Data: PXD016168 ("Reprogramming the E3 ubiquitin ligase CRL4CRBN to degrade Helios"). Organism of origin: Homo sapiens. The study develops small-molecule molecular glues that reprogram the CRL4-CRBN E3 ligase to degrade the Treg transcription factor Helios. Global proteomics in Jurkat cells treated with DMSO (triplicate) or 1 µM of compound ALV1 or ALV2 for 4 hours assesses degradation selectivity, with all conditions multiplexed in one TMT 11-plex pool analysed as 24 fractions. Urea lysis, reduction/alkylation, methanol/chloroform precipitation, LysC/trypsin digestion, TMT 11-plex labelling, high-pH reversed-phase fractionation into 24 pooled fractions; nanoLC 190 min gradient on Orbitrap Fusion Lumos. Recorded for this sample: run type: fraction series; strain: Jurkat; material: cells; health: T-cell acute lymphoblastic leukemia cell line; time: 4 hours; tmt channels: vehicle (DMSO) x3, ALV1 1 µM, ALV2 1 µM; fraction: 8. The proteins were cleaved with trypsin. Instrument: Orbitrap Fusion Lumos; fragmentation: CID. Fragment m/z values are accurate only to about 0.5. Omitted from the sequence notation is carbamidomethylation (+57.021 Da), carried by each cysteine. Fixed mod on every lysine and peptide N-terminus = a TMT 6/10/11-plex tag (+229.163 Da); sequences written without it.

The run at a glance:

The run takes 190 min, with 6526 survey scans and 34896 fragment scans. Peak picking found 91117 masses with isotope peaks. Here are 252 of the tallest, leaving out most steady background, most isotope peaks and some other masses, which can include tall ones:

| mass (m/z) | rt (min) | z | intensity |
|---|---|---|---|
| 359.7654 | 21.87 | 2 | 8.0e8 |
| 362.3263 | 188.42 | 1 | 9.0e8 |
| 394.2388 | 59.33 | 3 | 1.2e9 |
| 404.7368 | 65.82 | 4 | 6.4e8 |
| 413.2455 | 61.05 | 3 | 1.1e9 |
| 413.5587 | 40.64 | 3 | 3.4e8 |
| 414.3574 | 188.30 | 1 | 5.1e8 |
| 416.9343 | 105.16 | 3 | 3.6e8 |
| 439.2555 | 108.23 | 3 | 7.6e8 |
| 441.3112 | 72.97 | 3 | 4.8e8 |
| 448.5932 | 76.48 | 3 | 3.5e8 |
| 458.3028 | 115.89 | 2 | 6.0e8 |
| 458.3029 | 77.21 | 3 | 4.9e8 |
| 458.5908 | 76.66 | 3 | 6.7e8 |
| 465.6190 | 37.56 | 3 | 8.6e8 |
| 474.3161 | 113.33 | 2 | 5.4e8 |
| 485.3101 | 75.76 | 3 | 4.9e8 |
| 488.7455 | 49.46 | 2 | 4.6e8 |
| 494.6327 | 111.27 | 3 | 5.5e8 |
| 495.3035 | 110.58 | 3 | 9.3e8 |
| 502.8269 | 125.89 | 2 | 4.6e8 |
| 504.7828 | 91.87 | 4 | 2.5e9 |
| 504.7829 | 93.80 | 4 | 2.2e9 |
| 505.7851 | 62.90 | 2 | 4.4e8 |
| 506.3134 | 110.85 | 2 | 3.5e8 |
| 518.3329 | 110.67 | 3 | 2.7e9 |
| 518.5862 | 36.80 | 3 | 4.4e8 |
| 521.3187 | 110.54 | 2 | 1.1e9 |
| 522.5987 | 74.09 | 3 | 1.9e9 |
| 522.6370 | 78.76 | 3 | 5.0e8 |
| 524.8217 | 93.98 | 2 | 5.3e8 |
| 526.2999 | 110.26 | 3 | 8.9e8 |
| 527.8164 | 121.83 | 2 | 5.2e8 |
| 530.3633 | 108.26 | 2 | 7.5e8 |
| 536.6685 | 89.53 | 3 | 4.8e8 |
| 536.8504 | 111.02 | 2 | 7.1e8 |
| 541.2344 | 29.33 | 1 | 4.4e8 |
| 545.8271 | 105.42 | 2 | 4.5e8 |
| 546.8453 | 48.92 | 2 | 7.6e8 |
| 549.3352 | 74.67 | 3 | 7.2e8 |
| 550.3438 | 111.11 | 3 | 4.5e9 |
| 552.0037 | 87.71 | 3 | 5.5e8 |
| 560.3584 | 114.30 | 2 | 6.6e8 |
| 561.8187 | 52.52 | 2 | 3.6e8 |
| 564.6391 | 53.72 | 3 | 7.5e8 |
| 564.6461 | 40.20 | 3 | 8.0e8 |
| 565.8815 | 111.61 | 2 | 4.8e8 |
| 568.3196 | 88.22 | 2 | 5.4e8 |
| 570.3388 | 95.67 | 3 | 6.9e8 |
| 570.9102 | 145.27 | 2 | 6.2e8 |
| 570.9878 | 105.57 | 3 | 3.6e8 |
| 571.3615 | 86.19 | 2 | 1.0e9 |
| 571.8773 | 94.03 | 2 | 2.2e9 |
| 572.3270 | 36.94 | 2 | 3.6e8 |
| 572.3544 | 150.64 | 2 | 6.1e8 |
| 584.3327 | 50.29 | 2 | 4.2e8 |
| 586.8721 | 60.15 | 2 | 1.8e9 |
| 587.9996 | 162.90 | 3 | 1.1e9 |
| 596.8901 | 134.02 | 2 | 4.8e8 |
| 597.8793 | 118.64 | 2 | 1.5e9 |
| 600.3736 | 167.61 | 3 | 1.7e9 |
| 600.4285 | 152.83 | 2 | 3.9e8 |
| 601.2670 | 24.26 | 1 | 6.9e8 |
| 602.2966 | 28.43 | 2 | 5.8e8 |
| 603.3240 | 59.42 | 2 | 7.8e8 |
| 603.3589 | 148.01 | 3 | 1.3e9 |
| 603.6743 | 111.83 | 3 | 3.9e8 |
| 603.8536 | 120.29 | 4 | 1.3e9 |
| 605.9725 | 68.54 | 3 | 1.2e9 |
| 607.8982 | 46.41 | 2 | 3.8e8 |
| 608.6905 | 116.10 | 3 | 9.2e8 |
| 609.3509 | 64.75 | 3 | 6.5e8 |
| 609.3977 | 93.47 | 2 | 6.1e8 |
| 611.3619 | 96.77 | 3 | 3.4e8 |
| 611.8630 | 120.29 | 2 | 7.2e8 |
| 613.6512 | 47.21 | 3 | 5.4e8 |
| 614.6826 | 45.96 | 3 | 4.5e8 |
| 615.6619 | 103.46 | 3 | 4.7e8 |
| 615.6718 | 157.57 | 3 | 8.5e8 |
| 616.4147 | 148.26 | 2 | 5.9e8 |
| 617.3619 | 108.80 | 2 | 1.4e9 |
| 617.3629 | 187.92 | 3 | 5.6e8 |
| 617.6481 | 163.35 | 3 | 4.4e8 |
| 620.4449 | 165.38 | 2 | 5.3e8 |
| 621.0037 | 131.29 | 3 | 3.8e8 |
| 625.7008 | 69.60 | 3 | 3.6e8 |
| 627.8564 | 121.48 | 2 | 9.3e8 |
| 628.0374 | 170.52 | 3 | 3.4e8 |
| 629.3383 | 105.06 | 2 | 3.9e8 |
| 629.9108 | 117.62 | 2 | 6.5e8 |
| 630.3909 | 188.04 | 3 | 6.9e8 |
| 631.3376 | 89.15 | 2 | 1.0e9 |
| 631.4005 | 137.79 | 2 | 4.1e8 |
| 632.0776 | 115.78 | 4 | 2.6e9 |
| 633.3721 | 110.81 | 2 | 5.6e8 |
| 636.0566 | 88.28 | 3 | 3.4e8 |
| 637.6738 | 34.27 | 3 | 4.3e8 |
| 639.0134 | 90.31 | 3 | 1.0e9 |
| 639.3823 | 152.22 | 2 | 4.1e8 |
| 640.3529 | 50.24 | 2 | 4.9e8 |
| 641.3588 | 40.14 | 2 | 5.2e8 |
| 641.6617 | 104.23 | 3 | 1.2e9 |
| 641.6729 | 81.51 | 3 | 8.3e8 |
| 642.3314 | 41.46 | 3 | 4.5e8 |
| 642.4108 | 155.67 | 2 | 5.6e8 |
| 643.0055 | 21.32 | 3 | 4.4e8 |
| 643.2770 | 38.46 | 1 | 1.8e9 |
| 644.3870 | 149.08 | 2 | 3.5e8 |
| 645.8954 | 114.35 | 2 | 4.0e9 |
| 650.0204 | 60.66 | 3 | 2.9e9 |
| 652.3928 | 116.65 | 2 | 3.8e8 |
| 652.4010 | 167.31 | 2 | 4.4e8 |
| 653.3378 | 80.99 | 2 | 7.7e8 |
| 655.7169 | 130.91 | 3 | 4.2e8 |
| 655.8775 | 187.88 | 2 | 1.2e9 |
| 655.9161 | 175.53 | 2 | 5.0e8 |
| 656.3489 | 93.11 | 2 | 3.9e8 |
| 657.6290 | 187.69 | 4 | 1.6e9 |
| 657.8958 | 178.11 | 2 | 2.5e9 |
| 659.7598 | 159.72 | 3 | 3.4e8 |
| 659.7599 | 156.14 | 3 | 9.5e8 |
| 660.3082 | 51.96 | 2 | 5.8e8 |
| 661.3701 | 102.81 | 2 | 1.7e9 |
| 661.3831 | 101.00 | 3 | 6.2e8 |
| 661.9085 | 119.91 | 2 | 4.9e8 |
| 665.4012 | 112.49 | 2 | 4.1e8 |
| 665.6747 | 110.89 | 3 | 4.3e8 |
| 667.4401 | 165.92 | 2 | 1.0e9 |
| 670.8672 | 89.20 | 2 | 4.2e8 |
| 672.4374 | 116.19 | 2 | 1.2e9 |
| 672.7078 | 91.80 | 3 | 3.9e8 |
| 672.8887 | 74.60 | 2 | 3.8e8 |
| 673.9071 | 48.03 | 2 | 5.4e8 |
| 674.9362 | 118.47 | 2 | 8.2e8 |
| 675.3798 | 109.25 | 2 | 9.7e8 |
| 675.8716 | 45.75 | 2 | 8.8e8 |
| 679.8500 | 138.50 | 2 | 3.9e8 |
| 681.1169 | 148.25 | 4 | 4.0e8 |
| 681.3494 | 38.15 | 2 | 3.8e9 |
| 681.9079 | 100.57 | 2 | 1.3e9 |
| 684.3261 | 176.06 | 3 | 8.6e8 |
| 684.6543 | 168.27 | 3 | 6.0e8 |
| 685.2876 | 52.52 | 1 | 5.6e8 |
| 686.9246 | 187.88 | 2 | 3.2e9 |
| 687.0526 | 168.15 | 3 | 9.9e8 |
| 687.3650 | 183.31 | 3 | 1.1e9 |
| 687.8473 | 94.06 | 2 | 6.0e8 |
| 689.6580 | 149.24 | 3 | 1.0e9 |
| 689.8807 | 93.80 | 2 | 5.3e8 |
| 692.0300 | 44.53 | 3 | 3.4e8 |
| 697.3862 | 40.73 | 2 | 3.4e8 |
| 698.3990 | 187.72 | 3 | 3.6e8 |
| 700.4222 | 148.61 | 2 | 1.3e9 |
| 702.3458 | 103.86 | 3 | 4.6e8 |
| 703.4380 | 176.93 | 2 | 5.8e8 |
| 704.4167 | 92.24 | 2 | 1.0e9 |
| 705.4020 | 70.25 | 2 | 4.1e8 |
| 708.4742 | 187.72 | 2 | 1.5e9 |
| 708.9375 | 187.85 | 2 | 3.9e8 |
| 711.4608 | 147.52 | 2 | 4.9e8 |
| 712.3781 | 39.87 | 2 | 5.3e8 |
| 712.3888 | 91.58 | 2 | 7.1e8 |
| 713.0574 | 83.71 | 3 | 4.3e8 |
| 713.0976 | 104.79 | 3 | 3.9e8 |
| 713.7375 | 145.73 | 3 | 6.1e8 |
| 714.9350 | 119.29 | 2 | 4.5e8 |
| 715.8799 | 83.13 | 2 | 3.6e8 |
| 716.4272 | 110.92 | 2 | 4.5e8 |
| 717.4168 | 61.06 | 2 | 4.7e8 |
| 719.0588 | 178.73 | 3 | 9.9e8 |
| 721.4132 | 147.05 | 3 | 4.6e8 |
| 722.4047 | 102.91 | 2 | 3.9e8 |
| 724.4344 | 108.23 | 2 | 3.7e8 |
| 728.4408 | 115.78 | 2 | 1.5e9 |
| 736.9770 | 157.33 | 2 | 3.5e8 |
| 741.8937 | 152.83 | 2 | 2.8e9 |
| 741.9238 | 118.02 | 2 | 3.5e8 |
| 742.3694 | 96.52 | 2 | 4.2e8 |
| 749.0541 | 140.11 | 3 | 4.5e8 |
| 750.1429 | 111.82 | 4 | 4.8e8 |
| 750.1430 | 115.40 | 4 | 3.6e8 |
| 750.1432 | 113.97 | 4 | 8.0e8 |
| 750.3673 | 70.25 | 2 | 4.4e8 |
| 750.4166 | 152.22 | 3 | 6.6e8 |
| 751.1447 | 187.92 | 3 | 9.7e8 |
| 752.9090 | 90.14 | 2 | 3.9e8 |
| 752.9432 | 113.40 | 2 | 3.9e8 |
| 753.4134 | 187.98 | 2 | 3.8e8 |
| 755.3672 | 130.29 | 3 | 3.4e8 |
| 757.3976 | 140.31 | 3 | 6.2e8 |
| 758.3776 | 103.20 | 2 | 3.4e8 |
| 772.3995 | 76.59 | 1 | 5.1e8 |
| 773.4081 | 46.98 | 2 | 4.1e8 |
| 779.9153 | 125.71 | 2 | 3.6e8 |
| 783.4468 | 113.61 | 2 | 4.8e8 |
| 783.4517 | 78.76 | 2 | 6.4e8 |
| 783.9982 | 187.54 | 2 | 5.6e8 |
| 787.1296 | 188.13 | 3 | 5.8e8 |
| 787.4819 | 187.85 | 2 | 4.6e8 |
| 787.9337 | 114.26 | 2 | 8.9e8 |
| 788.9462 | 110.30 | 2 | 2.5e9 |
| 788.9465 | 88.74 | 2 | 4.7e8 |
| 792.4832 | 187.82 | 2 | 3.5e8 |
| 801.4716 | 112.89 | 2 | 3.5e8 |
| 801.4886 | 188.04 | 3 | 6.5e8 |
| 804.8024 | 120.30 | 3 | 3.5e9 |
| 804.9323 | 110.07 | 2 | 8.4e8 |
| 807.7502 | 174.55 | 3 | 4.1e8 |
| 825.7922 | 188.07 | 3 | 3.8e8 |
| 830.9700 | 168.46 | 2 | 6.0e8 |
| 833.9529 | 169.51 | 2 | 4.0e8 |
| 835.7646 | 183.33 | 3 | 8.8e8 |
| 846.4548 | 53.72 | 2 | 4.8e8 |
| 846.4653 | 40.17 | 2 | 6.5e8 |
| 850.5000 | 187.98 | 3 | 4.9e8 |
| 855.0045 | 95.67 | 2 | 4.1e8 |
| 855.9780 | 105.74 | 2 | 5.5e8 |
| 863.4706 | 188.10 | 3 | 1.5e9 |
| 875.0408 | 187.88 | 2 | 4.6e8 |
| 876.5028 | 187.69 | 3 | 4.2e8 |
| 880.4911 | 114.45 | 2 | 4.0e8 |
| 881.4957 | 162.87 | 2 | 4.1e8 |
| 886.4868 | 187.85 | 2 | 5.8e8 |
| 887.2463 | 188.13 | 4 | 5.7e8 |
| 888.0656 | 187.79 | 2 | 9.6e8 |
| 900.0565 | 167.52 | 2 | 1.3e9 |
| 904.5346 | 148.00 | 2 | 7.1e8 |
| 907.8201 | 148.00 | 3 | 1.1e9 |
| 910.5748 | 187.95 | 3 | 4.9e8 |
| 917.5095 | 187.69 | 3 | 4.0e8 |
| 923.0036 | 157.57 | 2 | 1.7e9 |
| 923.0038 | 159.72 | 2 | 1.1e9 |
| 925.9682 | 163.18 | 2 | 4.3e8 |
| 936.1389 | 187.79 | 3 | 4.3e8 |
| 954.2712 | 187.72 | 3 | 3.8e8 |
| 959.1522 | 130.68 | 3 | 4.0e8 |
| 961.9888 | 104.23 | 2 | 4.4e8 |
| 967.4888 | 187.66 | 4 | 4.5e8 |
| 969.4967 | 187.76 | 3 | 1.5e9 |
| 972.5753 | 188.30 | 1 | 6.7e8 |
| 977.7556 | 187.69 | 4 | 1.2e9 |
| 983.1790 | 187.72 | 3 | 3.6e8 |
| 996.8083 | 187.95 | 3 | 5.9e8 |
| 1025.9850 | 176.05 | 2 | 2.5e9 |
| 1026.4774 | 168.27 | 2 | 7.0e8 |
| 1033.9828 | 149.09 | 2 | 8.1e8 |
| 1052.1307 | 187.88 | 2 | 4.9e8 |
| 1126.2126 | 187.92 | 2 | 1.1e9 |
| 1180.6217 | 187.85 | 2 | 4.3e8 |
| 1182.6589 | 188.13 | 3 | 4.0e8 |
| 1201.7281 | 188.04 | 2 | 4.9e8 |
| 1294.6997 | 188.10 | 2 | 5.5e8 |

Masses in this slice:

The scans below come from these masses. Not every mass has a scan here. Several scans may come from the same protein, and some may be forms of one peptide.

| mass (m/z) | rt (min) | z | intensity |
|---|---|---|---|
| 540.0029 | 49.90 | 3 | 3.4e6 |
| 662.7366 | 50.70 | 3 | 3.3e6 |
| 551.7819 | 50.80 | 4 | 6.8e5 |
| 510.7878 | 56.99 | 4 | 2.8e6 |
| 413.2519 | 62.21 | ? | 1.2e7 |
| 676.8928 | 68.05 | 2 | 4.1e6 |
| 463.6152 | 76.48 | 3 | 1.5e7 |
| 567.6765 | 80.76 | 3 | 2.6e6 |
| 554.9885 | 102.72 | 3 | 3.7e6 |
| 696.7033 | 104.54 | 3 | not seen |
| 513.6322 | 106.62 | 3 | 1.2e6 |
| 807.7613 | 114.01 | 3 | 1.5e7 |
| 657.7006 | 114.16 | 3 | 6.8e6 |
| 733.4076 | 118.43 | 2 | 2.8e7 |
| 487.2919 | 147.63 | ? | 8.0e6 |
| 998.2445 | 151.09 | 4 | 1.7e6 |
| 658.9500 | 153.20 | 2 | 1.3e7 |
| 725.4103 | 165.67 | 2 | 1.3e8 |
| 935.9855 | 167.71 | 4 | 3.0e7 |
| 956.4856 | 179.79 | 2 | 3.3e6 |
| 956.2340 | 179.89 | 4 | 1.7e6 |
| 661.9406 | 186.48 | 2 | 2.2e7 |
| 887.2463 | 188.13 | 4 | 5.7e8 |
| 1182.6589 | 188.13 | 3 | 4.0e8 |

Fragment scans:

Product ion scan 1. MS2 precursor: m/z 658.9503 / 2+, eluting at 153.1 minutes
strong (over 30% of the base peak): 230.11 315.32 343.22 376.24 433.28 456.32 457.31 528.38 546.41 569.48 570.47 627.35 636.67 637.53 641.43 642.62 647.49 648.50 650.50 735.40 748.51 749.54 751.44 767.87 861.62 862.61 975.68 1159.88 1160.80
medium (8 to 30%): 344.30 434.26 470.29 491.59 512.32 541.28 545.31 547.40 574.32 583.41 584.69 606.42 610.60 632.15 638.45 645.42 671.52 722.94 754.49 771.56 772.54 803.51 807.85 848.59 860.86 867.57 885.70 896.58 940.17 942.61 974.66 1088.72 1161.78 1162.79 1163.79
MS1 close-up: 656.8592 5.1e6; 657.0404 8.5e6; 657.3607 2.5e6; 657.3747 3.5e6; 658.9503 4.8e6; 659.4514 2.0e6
Fragment ions:
  315.32 a1
  343.22 b1
  376.24 y1
  433.28 y2
  434.26 y2 13C
  456.32 b2
  528.38 y3-H2O
  546.41 y3
  569.48 b3
  647.49 y4
  748.51 y5
  771.56 b5
  861.62 y6
  974.66 y7
Sequence: LILTTLGK, 99%

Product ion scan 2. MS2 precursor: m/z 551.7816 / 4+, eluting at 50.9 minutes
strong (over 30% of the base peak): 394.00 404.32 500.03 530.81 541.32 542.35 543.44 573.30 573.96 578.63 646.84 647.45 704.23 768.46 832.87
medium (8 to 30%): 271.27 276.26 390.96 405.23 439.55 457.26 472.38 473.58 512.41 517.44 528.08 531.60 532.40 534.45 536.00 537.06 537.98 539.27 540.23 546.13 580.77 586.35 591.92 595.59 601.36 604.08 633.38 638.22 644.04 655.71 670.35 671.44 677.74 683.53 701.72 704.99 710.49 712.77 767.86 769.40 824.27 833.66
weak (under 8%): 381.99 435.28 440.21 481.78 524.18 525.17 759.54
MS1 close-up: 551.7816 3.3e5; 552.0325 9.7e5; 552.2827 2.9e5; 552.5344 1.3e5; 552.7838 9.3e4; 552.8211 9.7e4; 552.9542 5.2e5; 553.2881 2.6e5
Fragment ions:
  276.26 y2
  394.00 b5(2+)
  404.32 y3
  405.23 y3 13C
  472.38 b2
  500.03 b7(2+)
  541.32 y4
  542.35 y4 13C
  543.44 b3
  573.30 b8(2+)
  578.63 y14(3+)
  604.08 y9(2+)
  646.84 b9(2+)
  670.35 y5
  704.23 b10(2+)
  832.87 b12(2+)
Sequence: LEASRPDFFNQEHQTR, 99%

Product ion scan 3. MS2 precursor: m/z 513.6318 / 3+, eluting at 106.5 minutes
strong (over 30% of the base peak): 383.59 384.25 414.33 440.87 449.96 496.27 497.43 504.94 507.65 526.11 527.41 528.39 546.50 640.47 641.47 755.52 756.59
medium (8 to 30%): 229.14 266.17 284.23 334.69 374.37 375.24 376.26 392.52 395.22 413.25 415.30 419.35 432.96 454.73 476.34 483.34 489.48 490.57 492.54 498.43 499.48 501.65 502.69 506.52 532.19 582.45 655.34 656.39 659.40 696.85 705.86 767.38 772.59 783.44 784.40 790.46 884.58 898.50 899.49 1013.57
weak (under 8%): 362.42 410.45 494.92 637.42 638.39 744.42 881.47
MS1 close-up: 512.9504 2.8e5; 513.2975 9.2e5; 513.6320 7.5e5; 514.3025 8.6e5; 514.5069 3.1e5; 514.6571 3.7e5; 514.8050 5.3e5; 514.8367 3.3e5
Fragment ions: no assignments
Sequence: no peptide assigned

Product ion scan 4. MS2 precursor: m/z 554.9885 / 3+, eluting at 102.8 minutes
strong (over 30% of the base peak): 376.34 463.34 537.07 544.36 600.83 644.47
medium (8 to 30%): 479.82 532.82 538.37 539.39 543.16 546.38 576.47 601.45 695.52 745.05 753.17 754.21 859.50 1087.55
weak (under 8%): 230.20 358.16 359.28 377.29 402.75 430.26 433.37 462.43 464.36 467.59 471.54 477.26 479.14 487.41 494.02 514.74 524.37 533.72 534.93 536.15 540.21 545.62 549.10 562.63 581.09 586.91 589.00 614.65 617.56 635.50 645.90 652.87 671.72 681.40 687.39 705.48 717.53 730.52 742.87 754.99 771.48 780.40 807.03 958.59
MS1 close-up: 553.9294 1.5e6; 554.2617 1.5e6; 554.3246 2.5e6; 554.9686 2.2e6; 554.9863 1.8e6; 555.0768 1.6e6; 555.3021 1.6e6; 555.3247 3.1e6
Fragment ions:
  376.34 y1
  377.29 y1 13C
  402.75 y5(2+)
  430.26 b5(2+)
  463.34 y2
  464.36 y2 13C
  479.82 b6(2+)
  544.36 b7(2+)
  576.47 y3
  600.83 b8(2+)
  644.47 b9(2+)
  705.48 y4
  730.52 b4
  859.50 b5
  958.59 b6
  1087.55 b7
Sequence: QQMIEVEISK, 99%

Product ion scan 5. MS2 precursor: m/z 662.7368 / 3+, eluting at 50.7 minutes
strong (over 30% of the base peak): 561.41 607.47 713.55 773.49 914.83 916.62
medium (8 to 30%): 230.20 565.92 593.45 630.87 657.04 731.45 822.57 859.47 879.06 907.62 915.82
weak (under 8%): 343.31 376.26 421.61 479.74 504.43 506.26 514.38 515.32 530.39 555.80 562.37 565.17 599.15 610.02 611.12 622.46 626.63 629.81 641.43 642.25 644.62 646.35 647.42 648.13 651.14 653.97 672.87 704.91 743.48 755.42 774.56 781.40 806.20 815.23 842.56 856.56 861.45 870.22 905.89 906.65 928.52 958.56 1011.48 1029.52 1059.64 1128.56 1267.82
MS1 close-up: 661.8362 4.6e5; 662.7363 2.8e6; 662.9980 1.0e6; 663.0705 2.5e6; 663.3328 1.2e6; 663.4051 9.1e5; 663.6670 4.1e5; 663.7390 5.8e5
Fragment ions:
  343.31 b1
  376.26 y1
  504.43 y2
  514.38 b3
  561.41 y3
  562.37 y3 13C
  565.92 y6(2+)
  607.47 b7(2+)
  622.46 y7(2+)
  657.04 p-H2O(3+)
  672.87 y8(2+)
  713.55 b9(2+)
  743.48 b5
  755.42 y5-H2O
  773.49 y5
  774.56 y5 13C
  806.20 b11(2+)
  822.57 y11(2+)
  856.56 b6
Sequence: LGNQTLKPDGQK, 99%

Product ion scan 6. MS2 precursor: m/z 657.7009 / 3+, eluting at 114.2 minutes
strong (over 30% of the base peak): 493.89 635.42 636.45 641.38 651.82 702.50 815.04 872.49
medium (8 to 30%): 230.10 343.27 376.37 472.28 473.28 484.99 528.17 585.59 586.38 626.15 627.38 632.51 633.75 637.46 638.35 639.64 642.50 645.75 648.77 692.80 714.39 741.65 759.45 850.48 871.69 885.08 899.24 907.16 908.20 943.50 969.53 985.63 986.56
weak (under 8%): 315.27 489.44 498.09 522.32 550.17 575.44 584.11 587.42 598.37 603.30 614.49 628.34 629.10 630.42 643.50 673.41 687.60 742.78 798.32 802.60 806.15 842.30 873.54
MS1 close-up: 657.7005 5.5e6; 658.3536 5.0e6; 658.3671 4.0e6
Fragment ions:
  315.27 a1
  343.27 b1
  493.89 y9(2+)
  585.59 b9(2+)
  586.38 y5
  587.42 b3
  635.42 y12(2+)
  651.82 p-H2O(3+)
  673.41 y6
  692.80 y13(2+)
  702.50 b4
  759.45 b5
  815.04 y15(2+)
  850.48 b14(2+)
  872.49 b6
  873.54 b6 13C
  899.24 b15(2+)
  969.53 y9-NH3
  985.63 b7
  986.56 y9
Sequence: LPFN(+0.98)GIIPSESASRPR, 99%

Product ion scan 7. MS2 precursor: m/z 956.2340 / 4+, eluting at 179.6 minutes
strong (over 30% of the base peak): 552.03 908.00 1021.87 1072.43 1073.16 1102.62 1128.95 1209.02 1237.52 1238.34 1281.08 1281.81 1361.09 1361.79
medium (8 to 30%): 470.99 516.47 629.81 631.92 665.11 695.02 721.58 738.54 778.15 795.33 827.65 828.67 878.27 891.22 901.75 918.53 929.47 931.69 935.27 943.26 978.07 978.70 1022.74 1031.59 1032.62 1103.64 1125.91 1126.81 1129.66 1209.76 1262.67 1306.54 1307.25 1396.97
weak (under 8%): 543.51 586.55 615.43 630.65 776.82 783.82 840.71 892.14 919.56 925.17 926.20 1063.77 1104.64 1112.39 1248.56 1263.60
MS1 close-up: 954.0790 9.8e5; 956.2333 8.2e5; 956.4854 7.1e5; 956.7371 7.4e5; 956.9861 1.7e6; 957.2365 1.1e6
Fragment ions:
  516.47 b7(2+)
  615.43 a4
  665.11 y9(2+)
  721.58 y10(2+)
  778.15 y11(2+)
  783.82 b12(2+)
  827.65 y12(2+)
  878.27 y13(2+)
  918.53 b6
  919.56 b6 13C
  978.07 y15(2+)
  1021.87 y16(2+)
  1031.59 b7
  1032.62 b7 13C
  1072.43 y17(2+)
  1102.62 b8
  1103.64 b8 13C
  1128.95 y18(2+)
  1209.02 y19(2+)
  1237.52 y20(2+)
  1262.67 b9
  1263.60 b9 13C
  1281.08 y21(2+)
  1361.09 y22(2+)
Sequence: VSLNDCLACSGCITSAETVLITQQSHEELK, 99%

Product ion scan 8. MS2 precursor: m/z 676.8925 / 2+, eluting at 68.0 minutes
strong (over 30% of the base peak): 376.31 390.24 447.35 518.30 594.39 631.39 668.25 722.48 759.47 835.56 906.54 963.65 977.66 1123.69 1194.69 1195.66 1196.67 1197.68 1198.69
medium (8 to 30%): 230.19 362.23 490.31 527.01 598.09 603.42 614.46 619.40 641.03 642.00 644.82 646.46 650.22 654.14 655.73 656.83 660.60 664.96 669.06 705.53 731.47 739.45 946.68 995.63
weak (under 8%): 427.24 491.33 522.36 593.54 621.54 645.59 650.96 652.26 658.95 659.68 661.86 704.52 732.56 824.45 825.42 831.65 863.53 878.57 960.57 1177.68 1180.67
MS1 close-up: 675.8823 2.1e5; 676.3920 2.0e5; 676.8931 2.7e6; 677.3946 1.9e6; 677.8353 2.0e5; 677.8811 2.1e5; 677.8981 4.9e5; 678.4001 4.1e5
Fragment ions:
  362.23 a1
  376.31 y1
  390.24 b1
  447.35 y2
  490.31 a2
  518.30 b2
  594.39 y3
  603.42 a3
  614.46 b3-NH3
  631.39 b3
  668.25 p-H2O(2+)
  704.52 y4-H2O
  705.53 y4-NH3
  722.48 y4
  731.47 a4
  759.47 b4
  835.56 y5
  878.57 a5
  906.54 b5
  946.68 y6-NH3
  960.57 b6-NH3
  963.65 y6
  977.66 b6
Sequence: CQLQFAK, 99%

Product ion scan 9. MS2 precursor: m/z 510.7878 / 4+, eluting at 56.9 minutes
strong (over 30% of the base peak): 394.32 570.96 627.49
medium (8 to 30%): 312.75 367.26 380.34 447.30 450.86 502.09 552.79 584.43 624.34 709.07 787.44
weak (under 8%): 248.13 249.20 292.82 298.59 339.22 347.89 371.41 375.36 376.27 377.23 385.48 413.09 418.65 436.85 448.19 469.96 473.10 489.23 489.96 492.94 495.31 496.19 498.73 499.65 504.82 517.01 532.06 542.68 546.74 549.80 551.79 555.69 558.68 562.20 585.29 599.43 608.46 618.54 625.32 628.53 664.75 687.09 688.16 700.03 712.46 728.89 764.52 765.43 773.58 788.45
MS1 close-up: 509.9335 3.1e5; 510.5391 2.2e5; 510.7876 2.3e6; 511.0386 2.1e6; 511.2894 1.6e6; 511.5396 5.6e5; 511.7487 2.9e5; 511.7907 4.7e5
Fragment ions:
  312.75 b3(2+)
  367.26 b1
  376.27 y1
  377.23 y1 13C
  394.32 b4(2+)
  447.30 y2
  448.19 y2 13C
  450.86 b5(2+)
  469.96 y6(2+)
  495.31 b2
  551.79 b7(2+)
  570.96 y8(2+)
  584.43 y3
  585.29 y3 13C
  608.46 b8(2+)
  624.34 b3
  625.32 b3 13C
  627.49 y9(2+)
  709.07 y10(2+)
  712.46 y4
  728.89 b10(2+)
  773.58 y11(2+)
  787.44 b4
  788.45 b4 13C
Sequence: HQEYLN(+0.98)SILQHAK, 95%

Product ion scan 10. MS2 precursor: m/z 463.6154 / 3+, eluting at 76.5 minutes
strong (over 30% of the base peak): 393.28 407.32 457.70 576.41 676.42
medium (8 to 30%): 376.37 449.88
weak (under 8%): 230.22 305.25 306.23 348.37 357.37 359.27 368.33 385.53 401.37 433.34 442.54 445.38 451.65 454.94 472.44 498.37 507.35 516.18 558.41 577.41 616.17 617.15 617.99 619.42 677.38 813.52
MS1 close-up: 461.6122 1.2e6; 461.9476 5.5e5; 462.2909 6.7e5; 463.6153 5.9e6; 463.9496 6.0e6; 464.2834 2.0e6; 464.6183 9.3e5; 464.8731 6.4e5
Fragment ions:
  357.37 y4(2+)
  376.37 y1
  407.32 b5(2+)
  445.38 y2-H2O
  457.70 p-H2O(3+)
  498.37 b7-H2O(2+)
  558.41 y3-H2O
  576.41 y3
  577.41 y3 13C
  619.42 b3
  676.42 b4
  677.38 b4 13C
  813.52 b5
Sequence: ELFGHLSK, 99%

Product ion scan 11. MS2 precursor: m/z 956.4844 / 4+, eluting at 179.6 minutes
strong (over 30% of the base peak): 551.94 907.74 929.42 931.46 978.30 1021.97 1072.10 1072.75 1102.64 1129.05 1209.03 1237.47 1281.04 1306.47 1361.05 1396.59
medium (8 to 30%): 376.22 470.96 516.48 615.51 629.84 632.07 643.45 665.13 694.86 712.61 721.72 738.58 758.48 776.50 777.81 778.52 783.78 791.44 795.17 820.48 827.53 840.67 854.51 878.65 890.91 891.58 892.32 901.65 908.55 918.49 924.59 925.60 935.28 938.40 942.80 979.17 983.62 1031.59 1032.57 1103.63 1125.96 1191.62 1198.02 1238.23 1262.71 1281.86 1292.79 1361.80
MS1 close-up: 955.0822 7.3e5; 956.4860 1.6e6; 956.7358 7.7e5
Fragment ions:
  376.22 y1
  643.45 b4
  665.13 y9(2+)
  758.48 b5
  827.53 y12(2+)
  907.74 y22(3+)
  918.49 b6
  931.46 y23(3+)
  942.80 y14(2+)
  978.30 y15(2+)
  1021.97 y16(2+)
  1031.59 b7
  1032.57 b7 13C
  1072.10 y17(2+)
  1102.64 b8
  1103.63 b8 13C
  1129.05 y18(2+)
  1209.03 y19(2+)
  1237.47 y20(2+)
  1262.71 b9
  1281.04 y21(2+)
  1361.05 y22(2+)
  1396.59 y23(2+)
Sequence: VSLNDCLACSGCITSAETVLITQQSHEELK as its M+1 isotope, 70%; else VSLNDCLACSGCITSAETVLITQQ(+0.98)SHEELK, 20%; else VSLNDCLACSGCITSAETVLITQ(+0.98)QSHEELK, 10%

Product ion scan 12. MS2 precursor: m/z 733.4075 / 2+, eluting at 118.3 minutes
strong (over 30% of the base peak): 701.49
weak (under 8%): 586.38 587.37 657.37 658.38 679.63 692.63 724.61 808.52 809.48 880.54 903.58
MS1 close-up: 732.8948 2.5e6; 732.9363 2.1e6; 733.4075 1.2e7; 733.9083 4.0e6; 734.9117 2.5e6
Fragment ions:
  724.61 p-H2O(2+)
  903.58 b6
Sequence: TLMNTIM(+15.99)QLR, 50%; else TLM(+15.99)NTIMQLR, 5%; else something unlisted, 45%

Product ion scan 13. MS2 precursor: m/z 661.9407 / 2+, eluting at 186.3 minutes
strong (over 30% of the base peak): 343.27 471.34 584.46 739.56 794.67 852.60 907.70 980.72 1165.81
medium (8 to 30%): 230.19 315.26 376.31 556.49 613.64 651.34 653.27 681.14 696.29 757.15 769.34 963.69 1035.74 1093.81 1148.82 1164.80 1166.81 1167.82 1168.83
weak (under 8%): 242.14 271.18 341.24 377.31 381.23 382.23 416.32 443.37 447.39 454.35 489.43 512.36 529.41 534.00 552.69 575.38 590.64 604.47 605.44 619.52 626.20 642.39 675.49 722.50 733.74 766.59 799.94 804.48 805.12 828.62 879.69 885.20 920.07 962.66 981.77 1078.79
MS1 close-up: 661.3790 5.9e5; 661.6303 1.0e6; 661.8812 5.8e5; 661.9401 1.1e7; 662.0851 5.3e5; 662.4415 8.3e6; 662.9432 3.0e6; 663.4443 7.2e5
Fragment ions:
  271.18 y2-NH3
  315.26 a1
  343.27 b1
  416.32 y3
  443.37 a2
  454.35 b2-NH3
  471.34 b2
  512.36 y4-NH3
  529.41 y4
  556.49 a3
  584.46 b3
  642.39 y5
  653.27 p-H2O(2+)
  722.50 y6-NH3
  739.56 y6
  766.59 a5
  794.67 b5
  852.60 y7
  879.69 a6
  907.70 b6
  962.66 y8-H2O
  963.69 y8-NH3
  980.72 y8
  981.77 y8 13C
  1035.74 b7
  1148.82 b8
Sequence: IQLPIIQLR, 99%

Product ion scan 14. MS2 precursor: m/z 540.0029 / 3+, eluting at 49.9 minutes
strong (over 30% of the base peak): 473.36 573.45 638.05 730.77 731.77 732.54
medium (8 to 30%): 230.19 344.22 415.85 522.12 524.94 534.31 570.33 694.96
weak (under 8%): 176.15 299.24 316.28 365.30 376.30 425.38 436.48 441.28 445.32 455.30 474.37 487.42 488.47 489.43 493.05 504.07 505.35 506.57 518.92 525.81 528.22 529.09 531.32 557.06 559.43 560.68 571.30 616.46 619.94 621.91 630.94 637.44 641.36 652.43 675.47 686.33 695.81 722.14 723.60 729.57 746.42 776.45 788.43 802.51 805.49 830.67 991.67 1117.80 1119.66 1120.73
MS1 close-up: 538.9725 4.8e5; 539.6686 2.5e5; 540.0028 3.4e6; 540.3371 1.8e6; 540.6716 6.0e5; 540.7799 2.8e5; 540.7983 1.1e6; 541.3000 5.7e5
Fragment ions:
  316.28 a1
  344.22 b1
  376.30 y1
  415.85 y3(2+)
  473.36 y2
  474.37 y2 13C
  489.43 y4(2+)
  524.94 y5(2+)
  534.31 p-H2O(3+)
  570.33 b3
  571.30 b3 13C
  573.45 b6(2+)
  638.05 y7(2+)
  641.36 b4
  788.43 b5
Sequence: NPEAFKPK, 99%

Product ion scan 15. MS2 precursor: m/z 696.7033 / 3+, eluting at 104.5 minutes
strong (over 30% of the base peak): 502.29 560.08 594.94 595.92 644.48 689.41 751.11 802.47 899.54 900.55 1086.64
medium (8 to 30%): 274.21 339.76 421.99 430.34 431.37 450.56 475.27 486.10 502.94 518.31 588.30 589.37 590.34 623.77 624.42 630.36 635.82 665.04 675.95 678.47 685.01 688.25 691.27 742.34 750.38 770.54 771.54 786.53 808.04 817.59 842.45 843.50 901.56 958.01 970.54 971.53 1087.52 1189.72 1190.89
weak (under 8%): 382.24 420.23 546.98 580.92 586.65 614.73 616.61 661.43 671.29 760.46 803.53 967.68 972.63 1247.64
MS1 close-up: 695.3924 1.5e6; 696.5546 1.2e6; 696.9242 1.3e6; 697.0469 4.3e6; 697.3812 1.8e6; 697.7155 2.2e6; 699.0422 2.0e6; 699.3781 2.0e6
Fragment ions:
  274.21 y2
  421.99 y8(2+)
  430.34 b2
  431.37 b2 13C
  450.56 y9(2+)
  486.10 y10(2+)
  518.31 y4
  560.08 b10(2+)
  589.37 y5
  590.34 y5 13C
  616.61 y13(2+)
  623.77 b12(2+)
  750.38 b15(2+)
  770.54 b6
  842.45 y8
  899.54 y9
  900.55 y9 13C
  970.54 y10
  971.53 b9
  972.63 b9 13C
  1189.72 b11
Sequence: SIPSGVSGGFAGPGVAEDVR, 99%

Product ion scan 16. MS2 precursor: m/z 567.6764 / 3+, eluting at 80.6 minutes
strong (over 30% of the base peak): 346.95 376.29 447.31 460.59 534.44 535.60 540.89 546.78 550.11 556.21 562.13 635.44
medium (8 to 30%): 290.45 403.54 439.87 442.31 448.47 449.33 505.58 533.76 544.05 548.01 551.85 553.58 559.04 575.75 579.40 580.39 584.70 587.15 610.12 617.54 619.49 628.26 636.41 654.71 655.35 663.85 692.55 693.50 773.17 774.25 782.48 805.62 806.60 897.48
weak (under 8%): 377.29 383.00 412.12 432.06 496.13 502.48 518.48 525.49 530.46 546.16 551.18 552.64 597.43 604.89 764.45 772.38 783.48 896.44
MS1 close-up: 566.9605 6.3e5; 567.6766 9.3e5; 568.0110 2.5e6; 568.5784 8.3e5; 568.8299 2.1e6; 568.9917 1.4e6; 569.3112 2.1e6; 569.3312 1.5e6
Fragment ions:
  290.45 b3(2+)
  346.95 b4(2+)
  376.29 y1
  377.29 y1 13C
  403.54 b5(2+)
  442.31 b2
  447.31 y2
  460.59 b6(2+)
  505.58 y7(2+)
  533.76 b7(2+)
  534.44 y3
  535.60 y3 13C
  579.40 b3
  584.70 b8(2+)
  635.44 y4
  692.55 b4
  764.45 y5-H2O
  782.48 y5
  783.48 y5 13C
  805.62 b5
  896.44 y6
Sequence: IVHILNM(+15.99)TSAK, 99%

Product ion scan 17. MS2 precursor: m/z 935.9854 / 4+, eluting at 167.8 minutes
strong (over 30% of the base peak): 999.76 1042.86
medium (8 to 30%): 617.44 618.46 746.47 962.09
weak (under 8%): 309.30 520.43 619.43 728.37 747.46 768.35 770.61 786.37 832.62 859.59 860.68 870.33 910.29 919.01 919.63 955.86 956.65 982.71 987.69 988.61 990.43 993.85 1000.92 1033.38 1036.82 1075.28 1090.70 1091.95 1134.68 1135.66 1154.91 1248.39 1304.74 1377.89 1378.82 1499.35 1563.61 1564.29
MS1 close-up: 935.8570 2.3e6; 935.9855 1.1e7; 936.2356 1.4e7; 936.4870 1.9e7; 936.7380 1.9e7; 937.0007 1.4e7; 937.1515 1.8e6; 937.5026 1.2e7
Fragment ions:
  617.44 y4
  618.46 y4 13C
  746.47 y5
  747.46 y5 13C
  859.59 y6
  860.68 y6 13C
Sequence: DSGFVHIHTPIITSNDSEGAGELFQLEPSGK, 90%

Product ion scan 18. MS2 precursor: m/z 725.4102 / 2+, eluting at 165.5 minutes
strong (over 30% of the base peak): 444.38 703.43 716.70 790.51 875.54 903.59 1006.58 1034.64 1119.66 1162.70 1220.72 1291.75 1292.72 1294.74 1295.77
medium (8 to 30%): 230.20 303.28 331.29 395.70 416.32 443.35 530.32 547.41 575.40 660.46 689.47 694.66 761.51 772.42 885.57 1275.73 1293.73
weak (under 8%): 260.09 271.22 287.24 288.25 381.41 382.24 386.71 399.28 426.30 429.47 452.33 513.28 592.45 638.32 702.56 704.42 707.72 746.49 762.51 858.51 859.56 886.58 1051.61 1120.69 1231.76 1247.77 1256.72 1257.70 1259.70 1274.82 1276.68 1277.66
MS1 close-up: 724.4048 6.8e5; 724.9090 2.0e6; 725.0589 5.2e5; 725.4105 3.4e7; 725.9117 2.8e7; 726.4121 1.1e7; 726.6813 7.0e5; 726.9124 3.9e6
Fragment ions:
  271.22 y2-NH3
  288.25 y2
  303.28 a1
  331.29 b1
  381.41 y6(2+)
  399.28 y3-NH3
  416.32 y3
  426.30 b2-H2O
  444.38 b2
  530.32 y4-NH3
  547.41 y4 or a3
  575.40 b3
  660.46 y5
  689.47 b4
  716.70 p-H2O(2+)
  761.51 y6
  772.42 b5-H2O
  790.51 b5
  858.51 y7-NH3
  875.54 y7
  885.57 b6-H2O
  903.59 b6
  1006.58 y8
  1034.64 b7
  1119.66 y9
  1120.69 y9 13C
  1162.70 b8
  1247.77 a9
  1275.73 b9
  1276.68 b9 13C
Sequence: TLMNTIMQLR, 99%

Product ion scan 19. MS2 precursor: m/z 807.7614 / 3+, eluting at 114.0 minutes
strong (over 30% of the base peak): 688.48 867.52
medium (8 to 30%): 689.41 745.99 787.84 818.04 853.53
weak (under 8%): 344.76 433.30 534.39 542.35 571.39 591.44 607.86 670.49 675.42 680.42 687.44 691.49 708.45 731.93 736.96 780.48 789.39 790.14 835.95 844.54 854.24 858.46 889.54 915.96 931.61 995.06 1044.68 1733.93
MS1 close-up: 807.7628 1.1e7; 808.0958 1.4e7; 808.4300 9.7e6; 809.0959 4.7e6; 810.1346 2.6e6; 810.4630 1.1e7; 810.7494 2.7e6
Fragment ions:
  344.76 y5(2+)
  433.30 y2
  534.39 y3
  542.35 b8(2+)
  571.39 b3
  591.44 y4
  607.86 b9(2+)
  688.48 y5
  708.45 b4
  736.96 b11-H2O(2+)
  745.99 b11(2+)
  780.48 b12-H2O(2+)
  789.39 b12(2+)
  818.04 b13(2+)
  844.54 y7
  858.46 b14-H2O(2+)
  867.52 b14(2+)
  931.61 y8
  1044.68 y9
  1733.93 b14
Sequence: LLDHTGGCMYISGVPGTGK, 99%

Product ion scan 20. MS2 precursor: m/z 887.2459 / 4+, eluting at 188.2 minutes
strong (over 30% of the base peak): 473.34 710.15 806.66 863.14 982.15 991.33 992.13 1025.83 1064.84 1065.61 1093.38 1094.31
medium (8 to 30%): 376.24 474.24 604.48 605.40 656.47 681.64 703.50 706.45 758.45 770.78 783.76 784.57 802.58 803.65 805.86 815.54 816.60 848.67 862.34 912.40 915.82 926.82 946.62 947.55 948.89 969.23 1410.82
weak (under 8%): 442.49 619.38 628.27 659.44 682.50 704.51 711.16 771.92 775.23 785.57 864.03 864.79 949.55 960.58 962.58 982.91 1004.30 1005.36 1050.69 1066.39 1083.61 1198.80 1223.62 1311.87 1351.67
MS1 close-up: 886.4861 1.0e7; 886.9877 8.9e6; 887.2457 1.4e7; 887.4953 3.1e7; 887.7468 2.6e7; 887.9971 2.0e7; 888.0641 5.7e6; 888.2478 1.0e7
Fragment ions:
  376.24 y1
  473.34 y2
  474.24 y2 13C
  604.48 y3
  605.40 y3 13C
  656.47 b11(2+)
  681.64 y10(2+)
  703.50 y4
  704.51 y4 13C
  710.15 y11(2+)
  783.76 y12(2+)
  802.58 y5
  803.65 y5 13C
  805.86 b14(2+)
  912.40 y14(2+)
  926.82 b16(2+)
  982.15 b17-H2O(2+)
  991.33 b17(2+)
  1004.30 y16(2+)
  1064.84 b18(2+) or y7
  1083.61 b9
  1093.38 b19(2+)
  1198.80 b10
  1311.87 b11
  1410.82 b12
Sequence: GLIDGVVEADLVEALQEFGPISYVVVMPK, 99%

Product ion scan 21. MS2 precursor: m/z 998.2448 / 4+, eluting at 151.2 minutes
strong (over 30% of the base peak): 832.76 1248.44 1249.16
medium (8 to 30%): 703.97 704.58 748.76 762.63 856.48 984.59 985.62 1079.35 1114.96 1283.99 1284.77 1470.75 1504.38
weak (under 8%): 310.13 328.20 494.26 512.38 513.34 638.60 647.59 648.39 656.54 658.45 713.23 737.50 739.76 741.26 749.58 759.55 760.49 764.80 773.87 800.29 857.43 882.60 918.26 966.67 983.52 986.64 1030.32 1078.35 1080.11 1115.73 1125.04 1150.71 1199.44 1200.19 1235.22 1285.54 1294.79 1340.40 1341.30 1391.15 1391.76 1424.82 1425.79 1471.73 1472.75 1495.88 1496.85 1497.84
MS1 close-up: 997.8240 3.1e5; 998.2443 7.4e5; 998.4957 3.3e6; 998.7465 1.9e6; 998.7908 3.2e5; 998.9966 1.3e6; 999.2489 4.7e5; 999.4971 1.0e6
Fragment ions:
  748.76 b13(2+)
  759.55 b5
  760.49 b5 13C
  832.76 y20(3+)
  856.48 b6
  857.43 b6 13C
  984.59 b8
  985.62 b8 13C
  1079.35 y16(2+)
  1114.96 y17(2+)
  1248.44 y20(2+)
  1283.99 y21(2+)
  1340.40 y22(2+)
  1495.88 b13
Sequence: LTVDTPGAPETLAPVAAPEEDKDSEAEVEVES(+79.97)R, 40%; else LTVDTPGAPETLAPVAAPEEDKDS(+79.97)EAEVEVESR, 35%; else something unlisted, 25%

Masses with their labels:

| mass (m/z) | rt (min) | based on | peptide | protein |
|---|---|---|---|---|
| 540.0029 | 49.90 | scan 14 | NPEAFKPK | LIN54 |
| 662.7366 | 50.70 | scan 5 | LGNQTLKPDGQK | LIN54 |
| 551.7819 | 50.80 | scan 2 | LEASRPDFFNQEHQTR | CIAO3 |
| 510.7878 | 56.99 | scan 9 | HQEYLN(+0.98)SILQHAK | SMARCA4 (or a close relative) |
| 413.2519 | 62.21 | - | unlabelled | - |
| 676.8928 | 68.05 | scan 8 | CQLQFAK | MTCL1 |
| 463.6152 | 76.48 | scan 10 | ELFGHLSK | CHUK |
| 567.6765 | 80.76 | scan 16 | IVHILNM(+15.99)TSAK | CHUK |
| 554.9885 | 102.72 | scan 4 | QQMIEVEISK | MTCL1 |
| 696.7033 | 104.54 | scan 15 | SIPSGVSGGFAGPGVAEDVR | MTCL1 |
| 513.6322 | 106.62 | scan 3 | unlabelled | - |
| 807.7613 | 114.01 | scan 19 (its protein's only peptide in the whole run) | LLDHTGGCMYISGVPGTGK | ORC1 (rests on one peptide) |
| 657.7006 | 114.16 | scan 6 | LPFN(+0.98)GIIPSESASRPR | LIN54 |
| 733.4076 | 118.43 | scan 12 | TLMNTIM(+15.99)QLR (uncertain) | SMARCA4 (or a close relative), if the peptide is right |
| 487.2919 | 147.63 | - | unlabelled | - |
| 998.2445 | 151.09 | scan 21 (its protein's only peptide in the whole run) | LTVDTPGAPETLAPVAAPEEDKDSEAEVEVES(+79.97)R (only a guess) | SKI, if the peptide is right (rests on one peptide) |
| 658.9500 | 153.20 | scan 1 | LILTTLGK | LIN54 |
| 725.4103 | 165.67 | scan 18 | TLMNTIMQLR | SMARCA4 (or a close relative) |
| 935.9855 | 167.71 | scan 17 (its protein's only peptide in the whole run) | DSGFVHIHTPIITSNDSEGAGELFQLEPSGK | NARS2 (rests on one peptide) |
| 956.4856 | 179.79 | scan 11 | VSLNDCLACSGCITSAETVLITQQSHEELK as its M+1 isotope (uncertain) | CIAO3 |
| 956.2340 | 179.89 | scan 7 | VSLNDCLACSGCITSAETVLITQQSHEELK | CIAO3 |
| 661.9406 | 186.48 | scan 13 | IQLPIIQLR | CHUK |
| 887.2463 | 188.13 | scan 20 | GLIDGVVEADLVEALQEFGPISYVVVMPK | HNRNPL |
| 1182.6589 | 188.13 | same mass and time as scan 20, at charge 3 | GLIDGVVEADLVEALQEFGPISYVVVMPK | HNRNPL |

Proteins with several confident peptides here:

- Scans 1, 5, 6 and 14: 4 peptides of Protein lin-54 homolog (LIN54, Q6MZP7). These scans cover residues 128-147, 507-522 and 575-582 of its 749 residues.
- Scans 2, 7 and 11: 2 peptides of Cytosolic iron-sulfur assembly component 3 (CIAO3, Q9H6Q4). These scans cover residues 66-95 and 251-266 of its 476 residues.
- Scans 4, 8 and 15: 3 peptides of Microtubule cross-linking factor 1 (MTCL1, Q9Y4B5). These scans cover residues 284-303, 458-467 and 507-513 of its 1905 residues.
- Scans 9 and 18: 2 peptides of SWI/SNF-related matrix-associated actin-dependent regulator of chromatin subfamily A member 4 (SMARCA4, P51532). These scans cover residues 472-484 and 1034-1043 of its 1647 residues. Each could also come from a close relative. Scan 12 may belong here too.
- Scans 10, 13 and 16: 3 peptides of Inhibitor of nuclear factor kappa-B kinase subunit alpha (CHUK, O15111). These scans cover residues 312-322, 416-424 and 603-610 of its 745 residues.